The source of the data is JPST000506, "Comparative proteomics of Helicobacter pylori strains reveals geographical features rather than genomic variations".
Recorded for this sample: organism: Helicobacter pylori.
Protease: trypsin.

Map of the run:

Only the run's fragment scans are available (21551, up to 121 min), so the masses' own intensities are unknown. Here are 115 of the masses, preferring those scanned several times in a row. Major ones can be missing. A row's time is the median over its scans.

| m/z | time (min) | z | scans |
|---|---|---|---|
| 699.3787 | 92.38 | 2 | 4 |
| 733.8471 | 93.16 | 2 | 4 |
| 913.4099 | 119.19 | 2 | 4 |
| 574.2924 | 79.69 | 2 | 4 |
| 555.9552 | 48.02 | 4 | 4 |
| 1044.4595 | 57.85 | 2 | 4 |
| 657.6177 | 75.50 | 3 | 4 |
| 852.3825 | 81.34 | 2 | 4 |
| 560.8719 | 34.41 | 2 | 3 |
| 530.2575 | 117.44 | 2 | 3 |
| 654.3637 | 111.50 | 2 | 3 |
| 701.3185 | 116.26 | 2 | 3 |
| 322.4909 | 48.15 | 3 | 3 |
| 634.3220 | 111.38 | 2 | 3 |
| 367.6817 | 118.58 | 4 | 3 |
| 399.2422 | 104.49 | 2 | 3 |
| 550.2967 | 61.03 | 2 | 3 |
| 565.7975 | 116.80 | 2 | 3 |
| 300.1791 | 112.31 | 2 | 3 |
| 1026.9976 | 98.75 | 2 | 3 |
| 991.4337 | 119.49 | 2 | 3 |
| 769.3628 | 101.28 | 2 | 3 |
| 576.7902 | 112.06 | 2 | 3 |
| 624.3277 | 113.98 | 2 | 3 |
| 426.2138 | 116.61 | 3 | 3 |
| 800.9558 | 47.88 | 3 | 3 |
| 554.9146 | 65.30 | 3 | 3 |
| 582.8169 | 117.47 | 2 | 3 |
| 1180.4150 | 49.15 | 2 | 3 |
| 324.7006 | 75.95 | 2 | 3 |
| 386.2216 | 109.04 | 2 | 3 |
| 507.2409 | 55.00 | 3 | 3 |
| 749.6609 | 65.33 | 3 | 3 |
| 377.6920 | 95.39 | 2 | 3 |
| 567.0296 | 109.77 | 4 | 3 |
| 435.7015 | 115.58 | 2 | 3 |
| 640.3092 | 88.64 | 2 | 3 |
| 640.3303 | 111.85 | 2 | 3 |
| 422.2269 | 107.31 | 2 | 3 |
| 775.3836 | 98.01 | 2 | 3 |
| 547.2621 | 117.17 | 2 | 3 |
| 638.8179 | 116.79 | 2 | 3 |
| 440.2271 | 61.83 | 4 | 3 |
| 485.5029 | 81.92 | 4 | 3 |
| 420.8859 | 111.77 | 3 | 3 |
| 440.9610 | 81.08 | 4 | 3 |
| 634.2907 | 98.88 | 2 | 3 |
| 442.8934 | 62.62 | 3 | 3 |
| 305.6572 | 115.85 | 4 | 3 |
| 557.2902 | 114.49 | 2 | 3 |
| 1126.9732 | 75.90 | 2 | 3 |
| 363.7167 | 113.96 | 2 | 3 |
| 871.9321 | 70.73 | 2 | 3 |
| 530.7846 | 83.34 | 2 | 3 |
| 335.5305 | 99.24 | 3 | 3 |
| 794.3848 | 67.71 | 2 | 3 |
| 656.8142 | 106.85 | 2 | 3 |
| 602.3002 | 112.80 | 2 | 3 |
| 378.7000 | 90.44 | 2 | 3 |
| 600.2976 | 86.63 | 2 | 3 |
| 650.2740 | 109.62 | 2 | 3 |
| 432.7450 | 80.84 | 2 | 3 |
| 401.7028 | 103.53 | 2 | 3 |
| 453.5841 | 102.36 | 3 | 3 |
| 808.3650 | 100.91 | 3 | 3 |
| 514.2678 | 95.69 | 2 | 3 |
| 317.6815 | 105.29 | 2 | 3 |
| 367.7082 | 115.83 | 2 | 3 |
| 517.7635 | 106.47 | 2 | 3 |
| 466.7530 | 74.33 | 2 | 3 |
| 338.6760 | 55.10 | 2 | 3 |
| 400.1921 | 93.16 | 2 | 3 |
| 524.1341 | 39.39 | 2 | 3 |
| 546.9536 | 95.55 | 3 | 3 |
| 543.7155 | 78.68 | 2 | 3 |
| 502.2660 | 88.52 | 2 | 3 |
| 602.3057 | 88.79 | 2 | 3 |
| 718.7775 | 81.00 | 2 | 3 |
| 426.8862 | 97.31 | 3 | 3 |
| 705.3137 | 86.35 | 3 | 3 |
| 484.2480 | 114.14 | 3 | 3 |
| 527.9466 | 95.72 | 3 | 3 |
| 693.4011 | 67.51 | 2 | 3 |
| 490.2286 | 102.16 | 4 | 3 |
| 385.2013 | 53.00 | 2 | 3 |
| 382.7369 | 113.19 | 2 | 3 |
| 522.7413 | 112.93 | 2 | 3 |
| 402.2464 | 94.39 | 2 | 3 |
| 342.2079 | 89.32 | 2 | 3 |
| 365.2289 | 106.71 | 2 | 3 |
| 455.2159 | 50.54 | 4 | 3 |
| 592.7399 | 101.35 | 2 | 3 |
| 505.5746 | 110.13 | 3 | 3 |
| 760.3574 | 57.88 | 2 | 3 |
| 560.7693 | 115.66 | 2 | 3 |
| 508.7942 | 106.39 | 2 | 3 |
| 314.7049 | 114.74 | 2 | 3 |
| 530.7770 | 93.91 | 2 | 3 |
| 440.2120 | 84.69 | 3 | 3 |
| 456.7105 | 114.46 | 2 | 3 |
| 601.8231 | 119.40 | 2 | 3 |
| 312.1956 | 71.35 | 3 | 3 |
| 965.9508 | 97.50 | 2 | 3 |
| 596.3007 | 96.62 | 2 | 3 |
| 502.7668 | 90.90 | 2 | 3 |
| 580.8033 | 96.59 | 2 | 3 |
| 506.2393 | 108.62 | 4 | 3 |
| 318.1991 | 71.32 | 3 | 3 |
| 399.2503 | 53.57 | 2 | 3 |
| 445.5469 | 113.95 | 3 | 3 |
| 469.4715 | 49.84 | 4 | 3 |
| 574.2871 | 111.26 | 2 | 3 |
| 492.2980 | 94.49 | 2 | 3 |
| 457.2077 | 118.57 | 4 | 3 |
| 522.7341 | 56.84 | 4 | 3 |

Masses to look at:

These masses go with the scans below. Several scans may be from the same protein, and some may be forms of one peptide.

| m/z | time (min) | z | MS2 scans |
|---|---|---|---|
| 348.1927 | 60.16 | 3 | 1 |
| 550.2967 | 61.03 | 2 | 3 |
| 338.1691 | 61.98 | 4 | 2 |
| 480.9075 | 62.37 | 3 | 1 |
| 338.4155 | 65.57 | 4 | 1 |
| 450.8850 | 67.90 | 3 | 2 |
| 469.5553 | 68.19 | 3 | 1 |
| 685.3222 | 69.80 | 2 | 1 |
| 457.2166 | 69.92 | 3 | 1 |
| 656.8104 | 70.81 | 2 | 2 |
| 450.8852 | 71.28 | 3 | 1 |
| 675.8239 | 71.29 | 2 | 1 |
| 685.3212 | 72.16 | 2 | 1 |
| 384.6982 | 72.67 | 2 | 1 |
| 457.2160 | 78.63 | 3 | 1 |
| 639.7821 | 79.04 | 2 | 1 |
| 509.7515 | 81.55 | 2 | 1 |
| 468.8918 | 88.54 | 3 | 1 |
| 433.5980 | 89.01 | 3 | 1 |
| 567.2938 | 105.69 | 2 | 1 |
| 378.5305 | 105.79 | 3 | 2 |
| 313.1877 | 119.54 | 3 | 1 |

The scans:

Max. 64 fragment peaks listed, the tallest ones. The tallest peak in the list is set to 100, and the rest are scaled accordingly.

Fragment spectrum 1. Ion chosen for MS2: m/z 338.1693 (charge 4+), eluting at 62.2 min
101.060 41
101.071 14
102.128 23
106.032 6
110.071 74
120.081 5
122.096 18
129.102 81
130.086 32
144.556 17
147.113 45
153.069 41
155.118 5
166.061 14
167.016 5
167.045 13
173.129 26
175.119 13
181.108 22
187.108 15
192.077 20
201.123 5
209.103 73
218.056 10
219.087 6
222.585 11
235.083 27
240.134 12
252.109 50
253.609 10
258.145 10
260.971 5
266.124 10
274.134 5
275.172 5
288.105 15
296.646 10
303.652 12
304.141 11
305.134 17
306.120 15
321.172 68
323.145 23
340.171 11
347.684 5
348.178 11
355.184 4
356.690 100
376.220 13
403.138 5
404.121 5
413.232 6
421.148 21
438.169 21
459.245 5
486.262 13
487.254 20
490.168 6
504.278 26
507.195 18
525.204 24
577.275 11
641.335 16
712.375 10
Annotation: [(147.113, "y(1)"), (275.172, "y(2)"), (376.220, "y(3)"), (504.278, "y(4)"), (641.335, "y(5)"), (321.172, "y(5) 2+"), (712.375, "y(6)"), (356.690, "y(6) 2+"), (413.232, "y(7) 2+"), (252.109, "b(2)"), (323.145, "b(3)"), (438.169, "b(4)"), (525.204, "b(5)"), (129.102, "y(1)-H2O"), (130.086, "y(1)-NH3"), (258.145, "y(2)-NH3"), (486.262, "y(4)-H2O"), (487.254, "y(4)-NH3"), (347.684, "y(6)-H2O 2+"), (348.178, "y(6)-NH3 2+"), (235.083, "b(2)-NH3"), (305.134, "b(3)-H2O"), (306.120, "b(3)-NH3"), (153.069, "b(3)-H2O 2+"), (421.148, "b(4)-NH3"), (507.195, "b(5)-H2O"), (173.129, "internal SL-CO"), (181.108, "internal HA-CO"), (201.123, "internal SL"), (209.103, "internal HA"), (266.124, "internal HQ"), (101.071, "immonium Q"), (110.071, "immonium H")]
Peptide call: NHADSLAHQTQK (prob. 0.99)

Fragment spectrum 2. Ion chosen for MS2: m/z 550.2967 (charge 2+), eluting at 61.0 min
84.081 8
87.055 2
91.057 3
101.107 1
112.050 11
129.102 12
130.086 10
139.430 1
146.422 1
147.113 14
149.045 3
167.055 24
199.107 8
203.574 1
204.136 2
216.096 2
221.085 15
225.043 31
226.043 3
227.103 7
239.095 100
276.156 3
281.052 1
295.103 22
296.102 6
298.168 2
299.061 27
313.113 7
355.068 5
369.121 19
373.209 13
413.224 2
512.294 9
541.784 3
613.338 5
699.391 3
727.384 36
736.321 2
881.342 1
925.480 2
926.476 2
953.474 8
Annotation: [(147.113, "y(1)"), (276.156, "y(2)"), (373.209, "y(3)"), (413.224, "b(3)"), (512.294, "b(4)"), (613.338, "b(5)"), (727.384, "b(6)"), (953.474, "b(8)"), (129.102, "y(1)-H2O"), (130.086, "y(1)-NH3"), (298.168, "b(5)-H2O 2+"), (699.391, "a(6)"), (925.480, "a(8)"), (541.784, "prec-NH3 2+"), (84.081, "immonium K-NH3"), (87.055, "immonium N"), (101.107, "immonium K"), (926.476, "a(8) 13C")]
Peptide call: [Carbamidomethyl]-RQAVTNPEK (prob. 0.55); alternatively other (prob. 0.45)

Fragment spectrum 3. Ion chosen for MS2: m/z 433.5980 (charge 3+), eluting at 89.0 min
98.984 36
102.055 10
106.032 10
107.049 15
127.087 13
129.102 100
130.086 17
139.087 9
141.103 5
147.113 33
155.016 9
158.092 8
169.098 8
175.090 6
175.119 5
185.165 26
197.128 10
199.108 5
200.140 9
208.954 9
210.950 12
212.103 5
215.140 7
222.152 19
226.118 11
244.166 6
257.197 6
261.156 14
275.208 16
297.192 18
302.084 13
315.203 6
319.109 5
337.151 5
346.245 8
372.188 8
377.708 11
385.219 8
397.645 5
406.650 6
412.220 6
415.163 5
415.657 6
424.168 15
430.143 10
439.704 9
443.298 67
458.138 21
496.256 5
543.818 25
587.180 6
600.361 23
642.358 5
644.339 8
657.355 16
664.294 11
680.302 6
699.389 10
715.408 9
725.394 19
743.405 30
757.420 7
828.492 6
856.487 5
Annotation: [(147.113, "y(1)"), (275.208, "y(2)"), (346.245, "y(3)"), (443.298, "y(4)"), (222.152, "y(4) 2+"), (543.818, "y(10) 2+"), (600.361, "y(11) 2+"), (642.358, "b(6)"), (743.405, "b(7)"), (856.487, "b(8)"), (129.102, "y(1)-H2O"), (130.086, "y(1)-NH3"), (257.197, "y(2)-H2O"), (725.394, "b(7)-H2O"), (185.165, "a(2)"), (715.408, "a(7)"), (828.492, "a(8)"), (297.192, "internal PAK"), (385.219, "internal IDR")]
Peptide call: VIDRGTTIPAKK (prob. 0.99)

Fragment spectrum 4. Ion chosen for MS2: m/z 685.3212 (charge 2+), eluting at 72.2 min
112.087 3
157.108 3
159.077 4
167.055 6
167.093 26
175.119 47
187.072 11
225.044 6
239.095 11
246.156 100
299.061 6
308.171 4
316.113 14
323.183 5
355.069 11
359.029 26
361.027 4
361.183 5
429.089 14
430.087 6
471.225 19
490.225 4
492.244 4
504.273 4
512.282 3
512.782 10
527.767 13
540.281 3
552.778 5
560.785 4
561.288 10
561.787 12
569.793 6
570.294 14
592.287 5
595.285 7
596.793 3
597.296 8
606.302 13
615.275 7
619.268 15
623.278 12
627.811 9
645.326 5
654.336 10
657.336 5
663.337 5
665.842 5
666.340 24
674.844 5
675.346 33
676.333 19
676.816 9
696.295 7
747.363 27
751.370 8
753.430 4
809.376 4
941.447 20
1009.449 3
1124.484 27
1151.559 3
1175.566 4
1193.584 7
Annotation: [(175.119, "y(1)"), (246.156, "y(2)"), (361.183, "y(3)"), (490.225, "y(4)"), (619.268, "y(5)"), (747.363, "y(6)"), (941.447, "y(7)"), (471.225, "y(7) 2+"), (527.767, "y(8) 2+"), (592.287, "y(9) 2+"), (627.811, "y(10) 2+"), (187.072, "b(2)"), (316.113, "b(3)"), (623.278, "b(5)"), (751.370, "b(6)"), (1009.449, "b(8)"), (1124.484, "b(9)"), (157.108, "y(1)-H2O"), (159.077, "a(2)"), (595.285, "a(5)"), (308.171, "internal LH[Carbamidomethyl]"), (323.183, "internal H[Carbamidomethyl]K"), (112.087, "immonium R-NH3")]
Peptide call: DAELH[Carbamidomethyl]KEEDAR (prob. 0.90)

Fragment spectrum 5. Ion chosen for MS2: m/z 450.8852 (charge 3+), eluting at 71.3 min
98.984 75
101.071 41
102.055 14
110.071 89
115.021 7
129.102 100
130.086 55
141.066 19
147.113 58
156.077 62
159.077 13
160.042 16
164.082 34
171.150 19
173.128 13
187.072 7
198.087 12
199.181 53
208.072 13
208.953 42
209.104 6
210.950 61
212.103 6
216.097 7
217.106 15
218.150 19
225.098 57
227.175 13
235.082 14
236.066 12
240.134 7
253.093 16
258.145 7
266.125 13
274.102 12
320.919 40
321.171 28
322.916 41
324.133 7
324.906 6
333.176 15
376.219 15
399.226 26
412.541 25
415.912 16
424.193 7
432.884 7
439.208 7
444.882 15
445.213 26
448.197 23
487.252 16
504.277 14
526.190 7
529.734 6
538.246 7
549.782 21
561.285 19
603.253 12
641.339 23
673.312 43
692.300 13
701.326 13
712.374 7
Compared with scan 1, this peptide measures about 0.99 Da heavier. Shared peaks include scan 1's y(1), y(3), y(4), y(5), y(5) 2+ and y(6). Shifted by that mass: that scan's b(2) to 253.093, b(3) to 324.133, b(5) to 526.190.
Annotation: [(147.113, "y(1)"), (376.219, "y(3)"), (504.277, "y(4)"), (641.339, "y(5)"), (321.171, "y(5) 2+"), (712.374, "y(6)"), (549.782, "y(10) 2+"), (412.541, "y(11) 3+"), (253.093, "b(2)"), (324.133, "b(3)"), (526.190, "b(5)"), (424.193, "b(8) 2+"), (129.102, "y(1)-H2O"), (130.086, "y(1)-NH3"), (258.145, "y(2)-NH3"), (487.252, "y(4)-NH3"), (235.082, "b(2)-H2O"), (236.066, "b(2)-NH3"), (692.300, "b(7)-H2O"), (529.734, "b(10)-H2O 2+"), (225.098, "a(2)"), (444.882, "prec-H2O 3+"), (445.213, "prec-NH3 3+"), (274.102, "internal ADS"), (101.071, "immonium Q"), (110.071, "immonium H")]
Peptide call: N[Deamidated]HADSLAHQTQK (prob. 0.98)

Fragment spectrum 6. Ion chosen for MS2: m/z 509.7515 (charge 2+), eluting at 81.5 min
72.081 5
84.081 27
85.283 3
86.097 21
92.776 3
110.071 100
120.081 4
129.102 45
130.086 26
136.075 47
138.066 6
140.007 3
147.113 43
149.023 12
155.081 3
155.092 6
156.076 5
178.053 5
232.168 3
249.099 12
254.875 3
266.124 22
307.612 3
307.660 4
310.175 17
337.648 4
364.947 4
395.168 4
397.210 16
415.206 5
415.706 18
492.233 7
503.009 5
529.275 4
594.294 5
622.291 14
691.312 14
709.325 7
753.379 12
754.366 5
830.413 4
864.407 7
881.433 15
Annotation: [(147.113, "y(1)"), (310.175, "y(2)"), (397.210, "y(3)"), (753.379, "y(6)"), (881.433, "y(7)"), (266.124, "b(2)"), (395.168, "b(3)"), (622.291, "b(5)"), (709.325, "b(6)"), (129.102, "y(1)-H2O"), (130.086, "y(1)-NH3"), (864.407, "y(7)-NH3"), (249.099, "b(2)-NH3"), (691.312, "b(6)-H2O"), (84.081, "immonium K-NH3"), (86.097, "immonium L/I"), (110.071, "immonium H"), (136.075, "immonium Y")]
Peptide call: HQENISYK (prob. 0.99)

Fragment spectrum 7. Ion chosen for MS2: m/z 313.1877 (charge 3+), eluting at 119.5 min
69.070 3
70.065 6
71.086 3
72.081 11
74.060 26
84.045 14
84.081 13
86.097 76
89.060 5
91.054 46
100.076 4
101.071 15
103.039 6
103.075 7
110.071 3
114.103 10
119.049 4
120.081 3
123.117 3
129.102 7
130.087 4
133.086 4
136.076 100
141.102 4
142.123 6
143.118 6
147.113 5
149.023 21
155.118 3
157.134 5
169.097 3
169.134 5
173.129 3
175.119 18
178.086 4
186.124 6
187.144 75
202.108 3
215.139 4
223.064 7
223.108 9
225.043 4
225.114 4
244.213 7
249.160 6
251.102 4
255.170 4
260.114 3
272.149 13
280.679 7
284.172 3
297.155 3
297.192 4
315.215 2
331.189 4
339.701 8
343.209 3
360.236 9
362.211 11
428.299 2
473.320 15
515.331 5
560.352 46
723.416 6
Annotation: [(175.119, "y(1)"), (360.236, "y(2)"), (473.320, "y(3)"), (560.352, "y(4)"), (280.679, "y(4) 2+"), (723.416, "y(5)"), (362.211, "y(5) 2+"), (215.139, "b(2)"), (343.209, "y(2)-NH3"), (74.060, "a(1)"), (187.144, "a(2)"), (223.108, "internal YS-CO"), (251.102, "internal YS"), (86.097, "immonium L/I"), (136.076, "immonium Y")]
Peptide call: TIYSIK[Carbamidomethyl]R (prob. 0.90)

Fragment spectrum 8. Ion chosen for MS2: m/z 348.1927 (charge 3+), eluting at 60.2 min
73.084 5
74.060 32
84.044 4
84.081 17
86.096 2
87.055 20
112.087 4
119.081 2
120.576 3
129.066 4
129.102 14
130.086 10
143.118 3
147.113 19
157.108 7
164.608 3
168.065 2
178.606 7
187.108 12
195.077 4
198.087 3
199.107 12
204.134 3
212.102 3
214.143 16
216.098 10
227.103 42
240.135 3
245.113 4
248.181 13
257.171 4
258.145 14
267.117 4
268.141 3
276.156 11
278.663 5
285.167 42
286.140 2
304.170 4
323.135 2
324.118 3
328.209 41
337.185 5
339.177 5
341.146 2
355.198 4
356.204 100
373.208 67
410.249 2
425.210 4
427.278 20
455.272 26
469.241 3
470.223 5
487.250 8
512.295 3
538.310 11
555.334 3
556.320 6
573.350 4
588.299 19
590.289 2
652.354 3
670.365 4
Annotation: [(147.113, "y(1)"), (74.060, "y(1) 2+"), (276.156, "y(2)"), (373.208, "y(3)"), (187.108, "y(3) 2+"), (487.250, "y(4)"), (588.299, "y(5)"), (285.167, "b(2)"), (356.204, "b(3)"), (178.606, "b(3) 2+"), (455.272, "b(4)"), (556.320, "b(5)"), (278.663, "b(5) 2+"), (670.365, "b(6)"), (129.102, "y(1)-H2O"), (130.086, "y(1)-NH3"), (258.145, "y(2)-H2O"), (355.198, "y(3)-H2O"), (469.241, "y(4)-H2O"), (470.223, "y(4)-NH3"), (286.140, "y(5)-NH3 2+"), (268.141, "b(2)-NH3"), (339.177, "b(3)-NH3"), (538.310, "b(5)-H2O"), (652.354, "b(6)-H2O"), (257.171, "a(2)"), (328.209, "a(3)"), (427.278, "a(4)"), (198.087, "internal TN-H2O"), (199.107, "internal PE-CO"), (212.102, "internal NP"), (216.098, "internal TN"), (227.103, "internal PE"), (323.135, "internal NPE-H2O"), (341.146, "internal NPE"), (84.044, "immonium E-H2O"), (84.081, "immonium K-NH3"), (87.055, "immonium N"), (112.087, "immonium R-NH3")]
Peptide call: RQAVTNPEK (prob. 0.99)

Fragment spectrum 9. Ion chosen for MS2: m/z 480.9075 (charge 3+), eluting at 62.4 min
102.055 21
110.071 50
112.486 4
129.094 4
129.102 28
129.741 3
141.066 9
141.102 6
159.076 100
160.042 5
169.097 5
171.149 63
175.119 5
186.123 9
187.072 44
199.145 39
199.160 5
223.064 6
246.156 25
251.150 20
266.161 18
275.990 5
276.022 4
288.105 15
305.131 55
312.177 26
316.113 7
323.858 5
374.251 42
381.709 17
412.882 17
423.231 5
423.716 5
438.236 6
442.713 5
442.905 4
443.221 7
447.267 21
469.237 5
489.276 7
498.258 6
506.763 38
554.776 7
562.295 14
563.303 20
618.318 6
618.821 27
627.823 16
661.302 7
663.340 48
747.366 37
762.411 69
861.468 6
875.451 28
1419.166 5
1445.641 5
Compared with scan 4, the neutral mass is about 71.07 Da heavier. Recurring here: that scan's b(2) and b(3). Shifted by that mass, divided by the ion's charge: scan 4's y(7) 2+ to 506.763 (y(8) 2+ here), y(8) 2+ to 563.303 (y(9) 2+ here), y(9) 2+ to 627.823 (y(10) 2+ here), y(10) 2+ to 663.340 (y(11) 2+ here).
Annotation: [(374.251, "y(3)"), (489.276, "y(4)"), (618.318, "y(5)"), (747.366, "y(6)"), (875.451, "y(7)"), (438.236, "y(7) 2+"), (506.763, "y(8) 2+"), (563.303, "y(9) 2+"), (627.823, "y(10) 2+"), (663.340, "y(11) 2+"), (187.072, "b(2)"), (316.113, "b(3)"), (129.102, "y(1)-H2O"), (618.821, "y(10)-H2O 2+"), (159.076, "a(2)"), (251.150, "internal LH"), (266.161, "internal HK"), (102.055, "immonium E"), (110.071, "immonium H")]
Peptide call: DAELHKEEDARK (prob. 0.99)

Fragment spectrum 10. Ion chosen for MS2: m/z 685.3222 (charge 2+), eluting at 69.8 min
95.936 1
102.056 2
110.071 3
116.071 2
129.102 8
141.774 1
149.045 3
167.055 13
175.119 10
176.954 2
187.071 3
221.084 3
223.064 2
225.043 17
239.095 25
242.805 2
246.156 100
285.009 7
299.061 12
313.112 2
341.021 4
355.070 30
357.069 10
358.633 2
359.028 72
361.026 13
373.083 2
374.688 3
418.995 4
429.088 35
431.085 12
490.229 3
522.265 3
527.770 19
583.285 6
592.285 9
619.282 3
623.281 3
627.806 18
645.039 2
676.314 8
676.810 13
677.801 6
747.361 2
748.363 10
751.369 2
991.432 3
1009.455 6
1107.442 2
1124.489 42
The same precursor as scan 4, but 2 min earlier. The peaks in common include scan 4's b(9), y(1), y(2), y(4), y(6), y(8) 2+, y(9) 2+ and y(10) 2+.
Annotation: [(175.119, "y(1)"), (246.156, "y(2)"), (490.229, "y(4)"), (747.361, "y(6)"), (527.770, "y(8) 2+"), (592.285, "y(9) 2+"), (627.806, "y(10) 2+"), (187.071, "b(2)"), (623.281, "b(5)"), (751.369, "b(6)"), (1009.455, "b(8)"), (1124.489, "b(9)"), (583.285, "y(9)-H2O 2+"), (619.282, "y(10)-NH3 2+"), (991.432, "b(8)-H2O"), (1107.442, "b(9)-NH3"), (676.314, "prec-H2O 2+"), (676.810, "prec-NH3 2+"), (102.056, "immonium E"), (110.071, "immonium H")]
Peptide call: DAELH[Carbamidomethyl]KEEDAR (prob. 0.75); alternatively other (prob. 0.25)

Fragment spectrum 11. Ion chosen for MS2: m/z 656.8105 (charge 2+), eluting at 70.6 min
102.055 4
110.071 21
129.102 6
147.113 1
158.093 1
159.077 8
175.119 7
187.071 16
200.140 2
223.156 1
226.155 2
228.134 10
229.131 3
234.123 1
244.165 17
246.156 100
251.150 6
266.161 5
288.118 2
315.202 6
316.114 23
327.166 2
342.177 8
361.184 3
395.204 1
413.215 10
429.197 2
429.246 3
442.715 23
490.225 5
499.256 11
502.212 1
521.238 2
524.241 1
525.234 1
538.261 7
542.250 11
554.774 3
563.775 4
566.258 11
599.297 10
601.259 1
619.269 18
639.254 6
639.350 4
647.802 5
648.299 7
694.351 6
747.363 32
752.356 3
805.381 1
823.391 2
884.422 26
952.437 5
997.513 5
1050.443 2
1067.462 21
Against scan 4, this peptide measures about 57.02 Da lighter. Recurring here: scan 4's b(2), b(3), y(1), y(2), y(3), y(4), y(5) and y(6). Moved by the same mass: that scan's b(5) to 566.258, b(6) to 694.351, b(8) to 952.437, b(9) to 1067.462, y(7) to 884.422.
Annotation: [(175.119, "y(1)"), (246.156, "y(2)"), (361.184, "y(3)"), (490.225, "y(4)"), (619.269, "y(5)"), (747.363, "y(6)"), (884.422, "y(7)"), (442.715, "y(7) 2+"), (997.513, "y(8)"), (499.256, "y(8) 2+"), (563.775, "y(9) 2+"), (599.297, "y(10) 2+"), (187.071, "b(2)"), (316.114, "b(3)"), (429.197, "b(4)"), (566.258, "b(5)"), (694.351, "b(6)"), (823.391, "b(7)"), (952.437, "b(8)"), (1067.462, "b(9)"), (158.093, "y(1)-NH3"), (229.131, "y(2)-NH3"), (601.259, "y(5)-H2O"), (554.774, "y(9)-H2O 2+"), (805.381, "b(7)-H2O"), (1050.443, "b(9)-NH3"), (525.234, "b(9)-H2O 2+"), (159.077, "a(2)"), (288.118, "a(3)"), (538.261, "a(5)"), (647.802, "prec-H2O 2+"), (648.299, "prec-NH3 2+"), (223.156, "internal LH-CO"), (251.150, "internal LH"), (266.161, "internal HK"), (395.204, "internal HKE"), (502.212, "internal KEED"), (102.055, "immonium E"), (110.071, "immonium H")]
Peptide call: DAELHKEEDAR (prob. 0.99)

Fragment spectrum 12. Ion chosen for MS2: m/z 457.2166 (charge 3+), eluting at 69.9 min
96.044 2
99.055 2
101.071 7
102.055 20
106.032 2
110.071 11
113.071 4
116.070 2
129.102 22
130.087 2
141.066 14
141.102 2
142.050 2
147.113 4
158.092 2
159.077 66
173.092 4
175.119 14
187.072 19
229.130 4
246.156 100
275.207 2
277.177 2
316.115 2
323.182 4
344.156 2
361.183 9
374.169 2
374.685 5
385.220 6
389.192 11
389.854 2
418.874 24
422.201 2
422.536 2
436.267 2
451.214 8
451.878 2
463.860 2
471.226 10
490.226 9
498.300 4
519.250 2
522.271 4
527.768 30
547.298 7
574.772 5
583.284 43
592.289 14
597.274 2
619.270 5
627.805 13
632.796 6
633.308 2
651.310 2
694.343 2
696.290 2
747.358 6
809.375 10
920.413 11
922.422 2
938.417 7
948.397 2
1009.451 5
Same neutral mass as scan 4, at another charge, but 2 min earlier. The peaks in common include scan 4's y(3), y(4), y(5), y(6), y(7) 2+, y(8) 2+, y(9) 2+ and y(10) 2+.
Annotation: [(175.119, "y(1)"), (246.156, "y(2)"), (361.183, "y(3)"), (490.226, "y(4)"), (619.270, "y(5)"), (747.358, "y(6)"), (471.226, "y(7) 2+"), (527.768, "y(8) 2+"), (592.289, "y(9) 2+"), (627.805, "y(10) 2+"), (418.874, "y(10) 3+"), (187.072, "b(2)"), (316.115, "b(3)"), (1009.451, "b(8)"), (158.092, "y(1)-NH3"), (229.130, "y(2)-NH3"), (344.156, "y(3)-NH3"), (519.250, "y(8)-NH3 2+"), (583.284, "y(9)-H2O 2+"), (159.077, "a(2)"), (451.214, "prec-H2O 3+"), (323.182, "internal H[Carbamidomethyl]K"), (436.267, "internal LH[Carbamidomethyl]K"), (102.055, "immonium E"), (110.071, "immonium H")]
Peptide call: DAELH[Carbamidomethyl]KEEDAR (prob. 0.75); alternatively other (prob. 0.25)

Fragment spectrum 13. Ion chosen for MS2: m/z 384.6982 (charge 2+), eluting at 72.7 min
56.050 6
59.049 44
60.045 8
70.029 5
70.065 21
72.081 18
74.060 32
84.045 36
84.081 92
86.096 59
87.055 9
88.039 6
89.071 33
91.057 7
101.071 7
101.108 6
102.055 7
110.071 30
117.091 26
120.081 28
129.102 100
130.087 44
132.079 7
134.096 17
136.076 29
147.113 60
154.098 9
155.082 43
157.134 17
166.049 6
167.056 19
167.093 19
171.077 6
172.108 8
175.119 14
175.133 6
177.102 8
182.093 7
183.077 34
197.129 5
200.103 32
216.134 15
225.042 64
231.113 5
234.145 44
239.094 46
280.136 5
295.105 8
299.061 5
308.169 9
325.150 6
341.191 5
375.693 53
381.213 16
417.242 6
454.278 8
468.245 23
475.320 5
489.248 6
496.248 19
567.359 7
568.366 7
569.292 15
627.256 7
Annotation: [(147.113, "y(1)"), (234.145, "y(2)"), (381.213, "y(3)"), (468.245, "y(4)"), (569.292, "y(5)"), (200.103, "b(2)"), (129.102, "y(1)-H2O"), (130.087, "y(1)-NH3"), (216.134, "y(2)-H2O"), (182.093, "b(2)-H2O"), (183.077, "b(2)-NH3"), (101.071, "a(1)"), (172.108, "a(2)"), (375.693, "prec-H2O 2+"), (60.045, "immonium S"), (74.060, "immonium T"), (84.045, "immonium Q-NH3"), (84.081, "immonium K-NH3"), (101.108, "immonium K"), (120.081, "immonium F")]
Peptide call: QATSFSK (prob. 0.90)

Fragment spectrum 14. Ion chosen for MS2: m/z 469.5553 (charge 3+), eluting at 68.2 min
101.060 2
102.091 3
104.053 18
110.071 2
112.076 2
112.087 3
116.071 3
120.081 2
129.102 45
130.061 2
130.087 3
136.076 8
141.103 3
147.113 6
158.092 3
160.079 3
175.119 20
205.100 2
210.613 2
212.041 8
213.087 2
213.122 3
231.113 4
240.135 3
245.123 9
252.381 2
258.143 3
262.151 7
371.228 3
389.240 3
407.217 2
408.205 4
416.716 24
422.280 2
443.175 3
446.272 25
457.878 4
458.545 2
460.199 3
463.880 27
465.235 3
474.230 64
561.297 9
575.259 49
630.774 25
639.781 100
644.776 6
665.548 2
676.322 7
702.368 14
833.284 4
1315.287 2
Annotation: [(175.119, "y(1)"), (262.151, "y(2)"), (446.272, "y(4)"), (561.297, "y(5)"), (676.322, "y(6)"), (416.716, "y(7) 2+"), (474.230, "y(8) 2+"), (575.259, "y(10) 2+"), (639.781, "y(11) 2+"), (258.143, "b(2)"), (460.199, "b(4)"), (158.092, "y(1)-NH3"), (245.123, "y(2)-NH3"), (408.205, "y(7)-NH3 2+"), (630.774, "y(11)-H2O 2+"), (240.135, "b(2)-H2O"), (443.175, "b(4)-NH3"), (463.880, "prec-NH3 3+"), (112.087, "immonium R-NH3")]
Peptide call: KESDDRDDAISR (prob. 0.99)

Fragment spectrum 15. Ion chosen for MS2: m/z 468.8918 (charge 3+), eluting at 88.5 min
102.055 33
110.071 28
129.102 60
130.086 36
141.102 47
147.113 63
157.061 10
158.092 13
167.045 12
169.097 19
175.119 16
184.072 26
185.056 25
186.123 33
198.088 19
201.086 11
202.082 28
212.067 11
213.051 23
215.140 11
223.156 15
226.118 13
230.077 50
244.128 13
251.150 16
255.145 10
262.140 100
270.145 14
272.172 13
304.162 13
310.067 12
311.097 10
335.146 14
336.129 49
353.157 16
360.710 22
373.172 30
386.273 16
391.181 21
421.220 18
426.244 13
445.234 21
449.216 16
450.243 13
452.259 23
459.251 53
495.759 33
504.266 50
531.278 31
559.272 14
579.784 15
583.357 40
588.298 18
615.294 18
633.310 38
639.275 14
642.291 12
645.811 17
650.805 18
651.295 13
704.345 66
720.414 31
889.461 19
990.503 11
Annotation: [(147.113, "y(1)"), (262.140, "y(2)"), (391.181, "y(3)"), (504.266, "y(4)"), (633.310, "y(5)"), (704.345, "y(6)"), (889.461, "y(7)"), (445.234, "y(7) 2+"), (990.503, "y(8)"), (495.759, "y(8) 2+"), (531.278, "y(9) 2+"), (588.298, "y(10) 2+"), (645.811, "y(11) 2+"), (230.077, "b(2)"), (129.102, "y(1)-H2O"), (130.086, "y(1)-NH3"), (244.128, "y(2)-H2O"), (373.172, "y(3)-H2O"), (615.294, "y(5)-H2O"), (579.784, "y(10)-NH3 2+"), (212.067, "b(2)-H2O"), (213.051, "b(2)-NH3"), (202.082, "a(2)"), (201.086, "internal AE"), (102.055, "immonium E")]
Peptide call: NDNATK[Carbamidomethyl]AELEDK (prob. 0.90)

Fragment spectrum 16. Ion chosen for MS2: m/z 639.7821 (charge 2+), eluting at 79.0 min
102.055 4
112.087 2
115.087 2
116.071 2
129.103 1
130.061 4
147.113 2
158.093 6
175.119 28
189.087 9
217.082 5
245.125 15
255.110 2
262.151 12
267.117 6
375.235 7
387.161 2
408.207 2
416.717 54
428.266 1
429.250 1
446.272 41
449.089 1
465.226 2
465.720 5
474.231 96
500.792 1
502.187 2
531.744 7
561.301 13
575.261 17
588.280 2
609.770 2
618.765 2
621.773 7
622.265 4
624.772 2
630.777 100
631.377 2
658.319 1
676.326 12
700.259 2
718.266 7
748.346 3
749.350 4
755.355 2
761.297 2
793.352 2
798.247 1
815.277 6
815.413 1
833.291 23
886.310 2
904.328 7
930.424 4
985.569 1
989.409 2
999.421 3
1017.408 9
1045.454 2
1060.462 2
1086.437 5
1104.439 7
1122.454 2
Compared with scan 14, this peptide measures about 128.09 Da lighter. The peaks in common include that scan's y(1), y(2), y(4), y(5), y(6), y(7) 2+, y(8) 2+ and y(10) 2+.
Annotation: [(175.119, "y(1)"), (262.151, "y(2)"), (375.235, "y(3)"), (446.272, "y(4)"), (561.301, "y(5)"), (676.326, "y(6)"), (416.717, "y(7) 2+"), (474.231, "y(8) 2+"), (531.744, "y(9) 2+"), (575.261, "y(10) 2+"), (217.082, "b(2)"), (718.266, "b(6)"), (833.291, "b(7)"), (904.328, "b(8)"), (1017.408, "b(9)"), (1104.439, "b(10)"), (158.093, "y(1)-NH3"), (245.125, "y(2)-NH3"), (428.266, "y(4)-H2O"), (429.250, "y(4)-NH3"), (658.319, "y(6)-H2O"), (408.207, "y(7)-NH3 2+"), (930.424, "y(8)-NH3"), (465.226, "y(8)-H2O 2+"), (465.720, "y(8)-NH3 2+"), (1045.454, "y(9)-NH3"), (700.259, "b(6)-H2O"), (815.277, "b(7)-H2O"), (886.310, "b(8)-H2O"), (1086.437, "b(10)-H2O"), (102.055, "a(1)"), (189.087, "a(2)"), (630.777, "prec-H2O 2+"), (387.161, "internal DDR"), (502.187, "internal DDRD"), (112.087, "immonium R-NH3")]
Peptide call: ESDDRDDAISR (prob. 0.99)

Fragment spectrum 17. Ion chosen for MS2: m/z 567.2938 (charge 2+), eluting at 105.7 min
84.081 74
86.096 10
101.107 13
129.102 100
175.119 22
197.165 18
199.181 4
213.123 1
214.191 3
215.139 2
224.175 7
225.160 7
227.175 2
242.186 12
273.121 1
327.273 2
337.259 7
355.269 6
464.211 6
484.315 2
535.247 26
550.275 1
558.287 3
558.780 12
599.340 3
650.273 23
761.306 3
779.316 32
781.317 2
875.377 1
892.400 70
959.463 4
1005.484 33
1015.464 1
Annotation: [(175.119, "y(1)"), (464.211, "y(4)"), (535.247, "y(5)"), (650.273, "y(6)"), (779.316, "y(7)"), (892.400, "y(8)"), (1005.484, "y(9)"), (242.186, "b(2)"), (355.269, "b(3)"), (484.315, "b(4)"), (599.340, "b(5)"), (959.463, "b(9)"), (273.121, "y(2)-NH3"), (761.306, "y(7)-H2O"), (875.377, "y(8)-NH3"), (224.175, "b(2)-H2O"), (225.160, "b(2)-NH3"), (337.259, "b(3)-H2O"), (101.107, "a(1)"), (214.191, "a(2)"), (327.273, "a(3)"), (558.287, "prec-H2O 2+"), (558.780, "prec-NH3 2+"), (199.181, "internal LL-CO"), (227.175, "internal LL"), (84.081, "immonium K-NH3"), (86.096, "immonium L/I")]
Peptide call: KLLEDASSDR (prob. 0.99)

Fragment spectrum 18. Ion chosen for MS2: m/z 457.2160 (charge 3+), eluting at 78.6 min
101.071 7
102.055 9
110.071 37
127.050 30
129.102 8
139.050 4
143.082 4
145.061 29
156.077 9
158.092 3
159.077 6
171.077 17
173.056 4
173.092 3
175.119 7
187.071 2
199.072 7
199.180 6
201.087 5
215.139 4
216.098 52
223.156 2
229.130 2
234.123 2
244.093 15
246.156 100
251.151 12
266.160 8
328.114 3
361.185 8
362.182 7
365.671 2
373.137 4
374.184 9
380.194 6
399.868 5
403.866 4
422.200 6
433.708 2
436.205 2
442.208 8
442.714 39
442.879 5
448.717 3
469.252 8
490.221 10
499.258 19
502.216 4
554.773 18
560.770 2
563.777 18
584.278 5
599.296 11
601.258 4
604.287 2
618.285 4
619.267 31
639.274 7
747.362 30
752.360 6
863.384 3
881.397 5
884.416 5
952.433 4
The same neutral mass as scan 4, at another charge, but 6 min later. A modification may sit on another residue here, which would move the fragments between the two sites. Recurring here: scan 4's y(1), y(2), y(3), y(4), y(5) and y(6).
Annotation: [(175.119, "y(1)"), (246.156, "y(2)"), (361.185, "y(3)"), (490.221, "y(4)"), (619.267, "y(5)"), (747.362, "y(6)"), (374.184, "y(6) 2+"), (884.416, "y(7)"), (442.714, "y(7) 2+"), (499.258, "y(8) 2+"), (563.777, "y(9) 2+"), (599.296, "y(10) 2+"), (399.868, "y(10) 3+"), (173.056, "b(1)"), (244.093, "b(2)"), (373.137, "b(3)"), (158.092, "y(1)-NH3"), (229.130, "y(2)-NH3"), (601.258, "y(5)-H2O"), (365.671, "y(6)-NH3 2+"), (433.708, "y(7)-H2O 2+"), (554.773, "y(9)-H2O 2+"), (863.384, "b(7)-NH3"), (145.061, "a(1)"), (216.098, "a(2)"), (159.077, "internal DA-CO"), (173.092, "internal AE-CO"), (187.071, "internal DA"), (201.087, "internal AE"), (223.156, "internal LH-CO"), (251.151, "internal LH"), (266.160, "internal HK"), (362.182, "internal ELH-H2O"), (380.194, "internal ELH"), (502.216, "internal KEED"), (102.055, "immonium E"), (110.071, "immonium H")]
Peptide call: [Carbamidomethyl]-DAELHKEEDAR (prob. 0.65); alternatively D[Carbamidomethyl]AELHKEEDAR (prob. 0.20)
The fragments leave the site open.

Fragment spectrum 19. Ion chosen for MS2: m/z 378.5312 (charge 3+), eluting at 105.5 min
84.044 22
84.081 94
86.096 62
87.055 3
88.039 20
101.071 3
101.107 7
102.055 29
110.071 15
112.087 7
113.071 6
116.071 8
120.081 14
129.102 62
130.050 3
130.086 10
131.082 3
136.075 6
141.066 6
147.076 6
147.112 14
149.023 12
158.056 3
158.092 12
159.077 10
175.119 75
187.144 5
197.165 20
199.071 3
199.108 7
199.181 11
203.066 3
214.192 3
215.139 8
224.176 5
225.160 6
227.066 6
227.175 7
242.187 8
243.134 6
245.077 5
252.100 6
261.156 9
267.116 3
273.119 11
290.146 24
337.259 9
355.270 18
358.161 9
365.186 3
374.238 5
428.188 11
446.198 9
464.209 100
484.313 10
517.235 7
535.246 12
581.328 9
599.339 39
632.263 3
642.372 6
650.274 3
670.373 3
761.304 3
Same neutral mass as scan 17, in a different charge state and at about the same time. Recurring here: that scan's b(2), b(3), b(4), b(5), y(1), y(4), y(5) and y(6).
Annotation: [(175.119, "y(1)"), (290.146, "y(2)"), (464.209, "y(4)"), (535.246, "y(5)"), (650.274, "y(6)"), (242.187, "b(2)"), (355.270, "b(3)"), (484.313, "b(4)"), (599.339, "b(5)"), (670.373, "b(6)"), (158.092, "y(1)-NH3"), (273.119, "y(2)-NH3"), (446.198, "y(4)-H2O"), (517.235, "y(5)-H2O"), (632.263, "y(6)-H2O"), (761.304, "y(7)-H2O"), (224.176, "b(2)-H2O"), (225.160, "b(2)-NH3"), (337.259, "b(3)-H2O"), (581.328, "b(5)-H2O"), (101.107, "a(1)"), (214.192, "a(2)"), (131.082, "internal AS-CO"), (141.066, "internal AS-H2O"), (159.077, "internal AS"), (199.181, "internal LL-CO"), (203.066, "internal SD"), (215.139, "internal LE-CO"), (227.066, "internal ED-H2O"), (227.175, "internal LL"), (243.134, "internal LE"), (245.077, "internal ED"), (358.161, "internal LED"), (84.044, "immonium E-H2O"), (84.081, "immonium K-NH3"), (86.096, "immonium L/I"), (88.039, "immonium D"), (102.055, "immonium E"), (112.087, "immonium R-NH3")]
Peptide call: KLLEDASSDR (prob. 0.99)

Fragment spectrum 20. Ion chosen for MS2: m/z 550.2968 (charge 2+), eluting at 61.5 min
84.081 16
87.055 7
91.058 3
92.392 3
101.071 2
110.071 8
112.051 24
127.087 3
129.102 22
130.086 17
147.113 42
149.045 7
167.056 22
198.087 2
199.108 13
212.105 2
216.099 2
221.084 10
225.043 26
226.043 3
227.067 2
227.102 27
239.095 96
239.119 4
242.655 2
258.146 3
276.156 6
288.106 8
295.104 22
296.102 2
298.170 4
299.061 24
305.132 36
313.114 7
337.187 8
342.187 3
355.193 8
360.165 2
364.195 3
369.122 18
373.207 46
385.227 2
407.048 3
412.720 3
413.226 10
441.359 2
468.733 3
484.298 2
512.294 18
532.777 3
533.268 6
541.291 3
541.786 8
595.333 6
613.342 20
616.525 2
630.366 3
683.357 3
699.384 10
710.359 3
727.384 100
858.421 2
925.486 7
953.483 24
Annotation: [(147.113, "y(1)"), (276.156, "y(2)"), (373.207, "y(3)"), (342.187, "b(2)"), (413.226, "b(3)"), (512.294, "b(4)"), (613.342, "b(5)"), (727.384, "b(6)"), (364.195, "b(6) 2+"), (412.720, "b(7) 2+"), (953.483, "b(8)"), (129.102, "y(1)-H2O"), (130.086, "y(1)-NH3"), (258.146, "y(2)-H2O"), (355.193, "y(3)-H2O"), (595.333, "b(5)-H2O"), (298.170, "b(5)-H2O 2+"), (710.359, "b(6)-NH3"), (468.733, "b(8)-NH3 2+"), (385.227, "a(3)"), (484.298, "a(4)"), (699.384, "a(6)"), (925.486, "a(8)"), (541.291, "prec-H2O 2+"), (541.786, "prec-NH3 2+"), (198.087, "internal TN-H2O"), (199.108, "internal PE-CO"), (216.099, "internal TN"), (227.102, "internal PE"), (84.081, "immonium K-NH3"), (87.055, "immonium N"), (101.071, "immonium Q")]
Peptide call: [Carbamidomethyl]-RQAVTNPEK (prob. 0.45); alternatively other (prob. 0.55)

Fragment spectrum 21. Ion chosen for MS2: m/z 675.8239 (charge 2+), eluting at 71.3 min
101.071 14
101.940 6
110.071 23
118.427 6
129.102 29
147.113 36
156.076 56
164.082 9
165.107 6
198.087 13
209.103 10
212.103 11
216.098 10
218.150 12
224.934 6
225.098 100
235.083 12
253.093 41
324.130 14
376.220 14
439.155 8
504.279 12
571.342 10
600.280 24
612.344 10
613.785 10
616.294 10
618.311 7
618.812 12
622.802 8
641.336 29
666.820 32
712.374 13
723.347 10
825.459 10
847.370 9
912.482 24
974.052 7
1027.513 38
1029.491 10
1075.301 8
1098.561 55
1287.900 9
Same neutral mass as scan 5, at another charge and at about the same time. Shared peaks include scan 5's b(2), b(3), y(1), y(3), y(4), y(5) and y(6).
Annotation: [(147.113, "y(1)"), (376.220, "y(3)"), (504.279, "y(4)"), (641.336, "y(5)"), (712.374, "y(6)"), (825.459, "y(7)"), (912.482, "y(8)"), (1027.513, "y(9)"), (1098.561, "y(10)"), (618.311, "y(11) 2+"), (253.093, "b(2)"), (324.130, "b(3)"), (439.155, "b(4)"), (847.370, "b(8)"), (129.102, "y(1)-H2O"), (235.083, "b(2)-H2O"), (225.098, "a(2)"), (666.820, "prec-H2O 2+"), (209.103, "internal HA"), (101.071, "immonium Q"), (110.071, "immonium H")]
Peptide call: N[Deamidated]HADSLAHQTQK (prob. 0.99)

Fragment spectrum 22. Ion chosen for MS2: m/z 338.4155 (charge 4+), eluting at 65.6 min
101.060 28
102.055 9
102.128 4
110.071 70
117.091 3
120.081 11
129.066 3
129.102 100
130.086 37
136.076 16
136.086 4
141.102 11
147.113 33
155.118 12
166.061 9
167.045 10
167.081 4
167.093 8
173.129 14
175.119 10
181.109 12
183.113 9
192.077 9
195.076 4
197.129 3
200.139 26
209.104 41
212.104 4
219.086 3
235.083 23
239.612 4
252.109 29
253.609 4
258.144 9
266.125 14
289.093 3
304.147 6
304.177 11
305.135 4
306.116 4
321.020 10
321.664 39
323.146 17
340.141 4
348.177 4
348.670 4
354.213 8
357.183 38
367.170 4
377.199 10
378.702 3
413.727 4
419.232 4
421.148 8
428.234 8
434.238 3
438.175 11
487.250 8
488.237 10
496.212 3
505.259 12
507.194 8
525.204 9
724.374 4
Against scan 1, the neutral mass is about 0.98 Da heavier. Recurring here: that scan's b(2), b(3), b(4), b(5) and y(1). Moved by the same mass, divided by the ion's charge: that scan's y(3) to 377.199, y(4) to 505.259, y(5) 2+ to 321.664, y(6) 2+ to 357.183, y(7) 2+ to 413.727.
Annotation: [(147.113, "y(1)"), (377.199, "y(3)"), (505.259, "y(4)"), (321.664, "y(5) 2+"), (357.183, "y(6) 2+"), (413.727, "y(7) 2+"), (252.109, "b(2)"), (323.146, "b(3)"), (438.175, "b(4)"), (525.204, "b(5)"), (129.102, "y(1)-H2O"), (130.086, "y(1)-NH3"), (258.144, "y(2)-H2O"), (487.250, "y(4)-H2O"), (488.237, "y(4)-NH3"), (348.177, "y(6)-H2O 2+"), (348.670, "y(6)-NH3 2+"), (235.083, "b(2)-NH3"), (305.135, "b(3)-H2O"), (306.116, "b(3)-NH3"), (421.148, "b(4)-NH3"), (507.194, "b(5)-H2O"), (181.109, "internal HA-CO"), (209.104, "internal HA"), (266.125, "internal HQ"), (367.170, "internal HQT"), (496.212, "internal HQTQ[Deamidated]"), (110.071, "immonium H")]
Peptide call: NHADSLAHQTQ[Deamidated]K (prob. 0.95)

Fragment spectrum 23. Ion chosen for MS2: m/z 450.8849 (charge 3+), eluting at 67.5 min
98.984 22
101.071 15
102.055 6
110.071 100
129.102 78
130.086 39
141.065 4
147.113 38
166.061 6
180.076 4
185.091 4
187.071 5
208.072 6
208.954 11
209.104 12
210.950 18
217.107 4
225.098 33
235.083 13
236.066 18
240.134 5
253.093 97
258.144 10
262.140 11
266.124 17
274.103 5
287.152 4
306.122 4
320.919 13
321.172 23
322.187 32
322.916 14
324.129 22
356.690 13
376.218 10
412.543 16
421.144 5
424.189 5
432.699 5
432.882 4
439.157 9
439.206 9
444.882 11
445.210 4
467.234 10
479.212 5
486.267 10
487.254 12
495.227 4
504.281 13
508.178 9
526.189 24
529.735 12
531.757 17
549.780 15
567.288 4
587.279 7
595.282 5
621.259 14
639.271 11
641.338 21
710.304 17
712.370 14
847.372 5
Same neutral mass as scan 21, in a different charge state, but 4 min earlier. Recurring here: scan 21's b(3), b(4), b(8), y(1), y(3), y(4), y(5) and y(6).
Annotation: [(147.113, "y(1)"), (376.218, "y(3)"), (504.281, "y(4)"), (641.338, "y(5)"), (321.172, "y(5) 2+"), (712.370, "y(6)"), (356.690, "y(6) 2+"), (549.780, "y(10) 2+"), (412.543, "y(11) 3+"), (253.093, "b(2)"), (324.129, "b(3)"), (439.157, "b(4)"), (526.189, "b(5)"), (639.271, "b(6)"), (710.304, "b(7)"), (847.372, "b(8)"), (424.189, "b(8) 2+"), (129.102, "y(1)-H2O"), (130.086, "y(1)-NH3"), (258.144, "y(2)-NH3"), (486.267, "y(4)-H2O"), (487.254, "y(4)-NH3"), (235.083, "b(2)-H2O"), (236.066, "b(2)-NH3"), (306.122, "b(3)-H2O"), (421.144, "b(4)-H2O"), (508.178, "b(5)-H2O"), (621.259, "b(6)-H2O"), (479.212, "b(9)-H2O 2+"), (529.735, "b(10)-H2O 2+"), (225.098, "a(2)"), (444.882, "prec-H2O 3+"), (445.210, "prec-NH3 3+"), (187.071, "internal AD"), (209.104, "internal HA"), (266.124, "internal HQ"), (274.103, "internal ADS"), (322.187, "internal LAH"), (101.071, "immonium Q"), (110.071, "immonium H")]
Peptide call: N[Deamidated]HADSLAHQTQK (prob. 0.99)

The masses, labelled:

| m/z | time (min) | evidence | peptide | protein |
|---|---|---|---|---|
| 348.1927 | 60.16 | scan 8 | RQAVTNPEK | dnaK |
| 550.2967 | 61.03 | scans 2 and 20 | [Carbamidomethyl]-RQAVTNPEK (uncertain) | dnaK, if the peptide is right |
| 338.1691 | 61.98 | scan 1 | NHADSLAHQTQK | dnaK |
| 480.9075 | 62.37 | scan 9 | DAELHKEEDARK | a variant or close relative of dnaK |
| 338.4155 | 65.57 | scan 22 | NHADSLAHQTQ[Deamidated]K | dnaK |
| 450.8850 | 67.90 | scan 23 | N[Deamidated]HADSLAHQTQK | dnaK |
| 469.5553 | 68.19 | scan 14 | KESDDRDDAISR | atpC |
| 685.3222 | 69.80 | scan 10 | DAELH[Carbamidomethyl]KEEDAR (uncertain) | a variant or close relative of dnaK, if the peptide is right |
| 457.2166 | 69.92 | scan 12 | DAELH[Carbamidomethyl]KEEDAR (uncertain) | a variant or close relative of dnaK, if the peptide is right |
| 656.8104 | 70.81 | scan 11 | DAELHKEEDAR | a variant or close relative of dnaK |
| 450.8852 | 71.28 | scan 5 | N[Deamidated]HADSLAHQTQK | dnaK |
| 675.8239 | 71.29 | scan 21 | N[Deamidated]HADSLAHQTQK | dnaK |
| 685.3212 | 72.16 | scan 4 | DAELH[Carbamidomethyl]KEEDAR | a variant or close relative of dnaK |
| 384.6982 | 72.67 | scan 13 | QATSFSK | IS701 family transposase (A0ABD4B641) |
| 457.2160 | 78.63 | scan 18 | [Carbamidomethyl]-DAELHKEEDAR (site uncertain) | a variant or close relative of dnaK |
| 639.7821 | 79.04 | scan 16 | ESDDRDDAISR | atpC |
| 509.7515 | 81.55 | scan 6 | HQENISYK | IS701 family transposase (A0ABD4B641) |
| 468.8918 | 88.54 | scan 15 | NDNATK[Carbamidomethyl]AELEDK | dnaK |
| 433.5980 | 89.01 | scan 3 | VIDRGTTIPAKK | dnaK |
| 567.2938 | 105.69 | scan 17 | KLLEDASSDR | atpC |
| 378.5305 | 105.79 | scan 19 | KLLEDASSDR | atpC |
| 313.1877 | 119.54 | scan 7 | TIYSIK[Carbamidomethyl]R | dnaK |

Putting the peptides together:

- Scans 1, 3, 4, 5, 7, 8, 9, 11, 15, 18, 21, 22 and 23: 7 peptides of Chaperone protein DnaK (dnaK, P55994) or of its close relatives. Scans 2, 10, 12 and 20 may belong here too.
- Scans 6 and 13: 2 peptides of IS701 family transposase (AM496_03775, A0ABD4B641). These scans cover residues 265-279 of its 429 residues.
- Scans 14, 16, 17 and 19: 3 peptides of ATP synthase epsilon chain (atpC, P56084). These scans cover residues 87-98 and 101-110 of its 123 residues.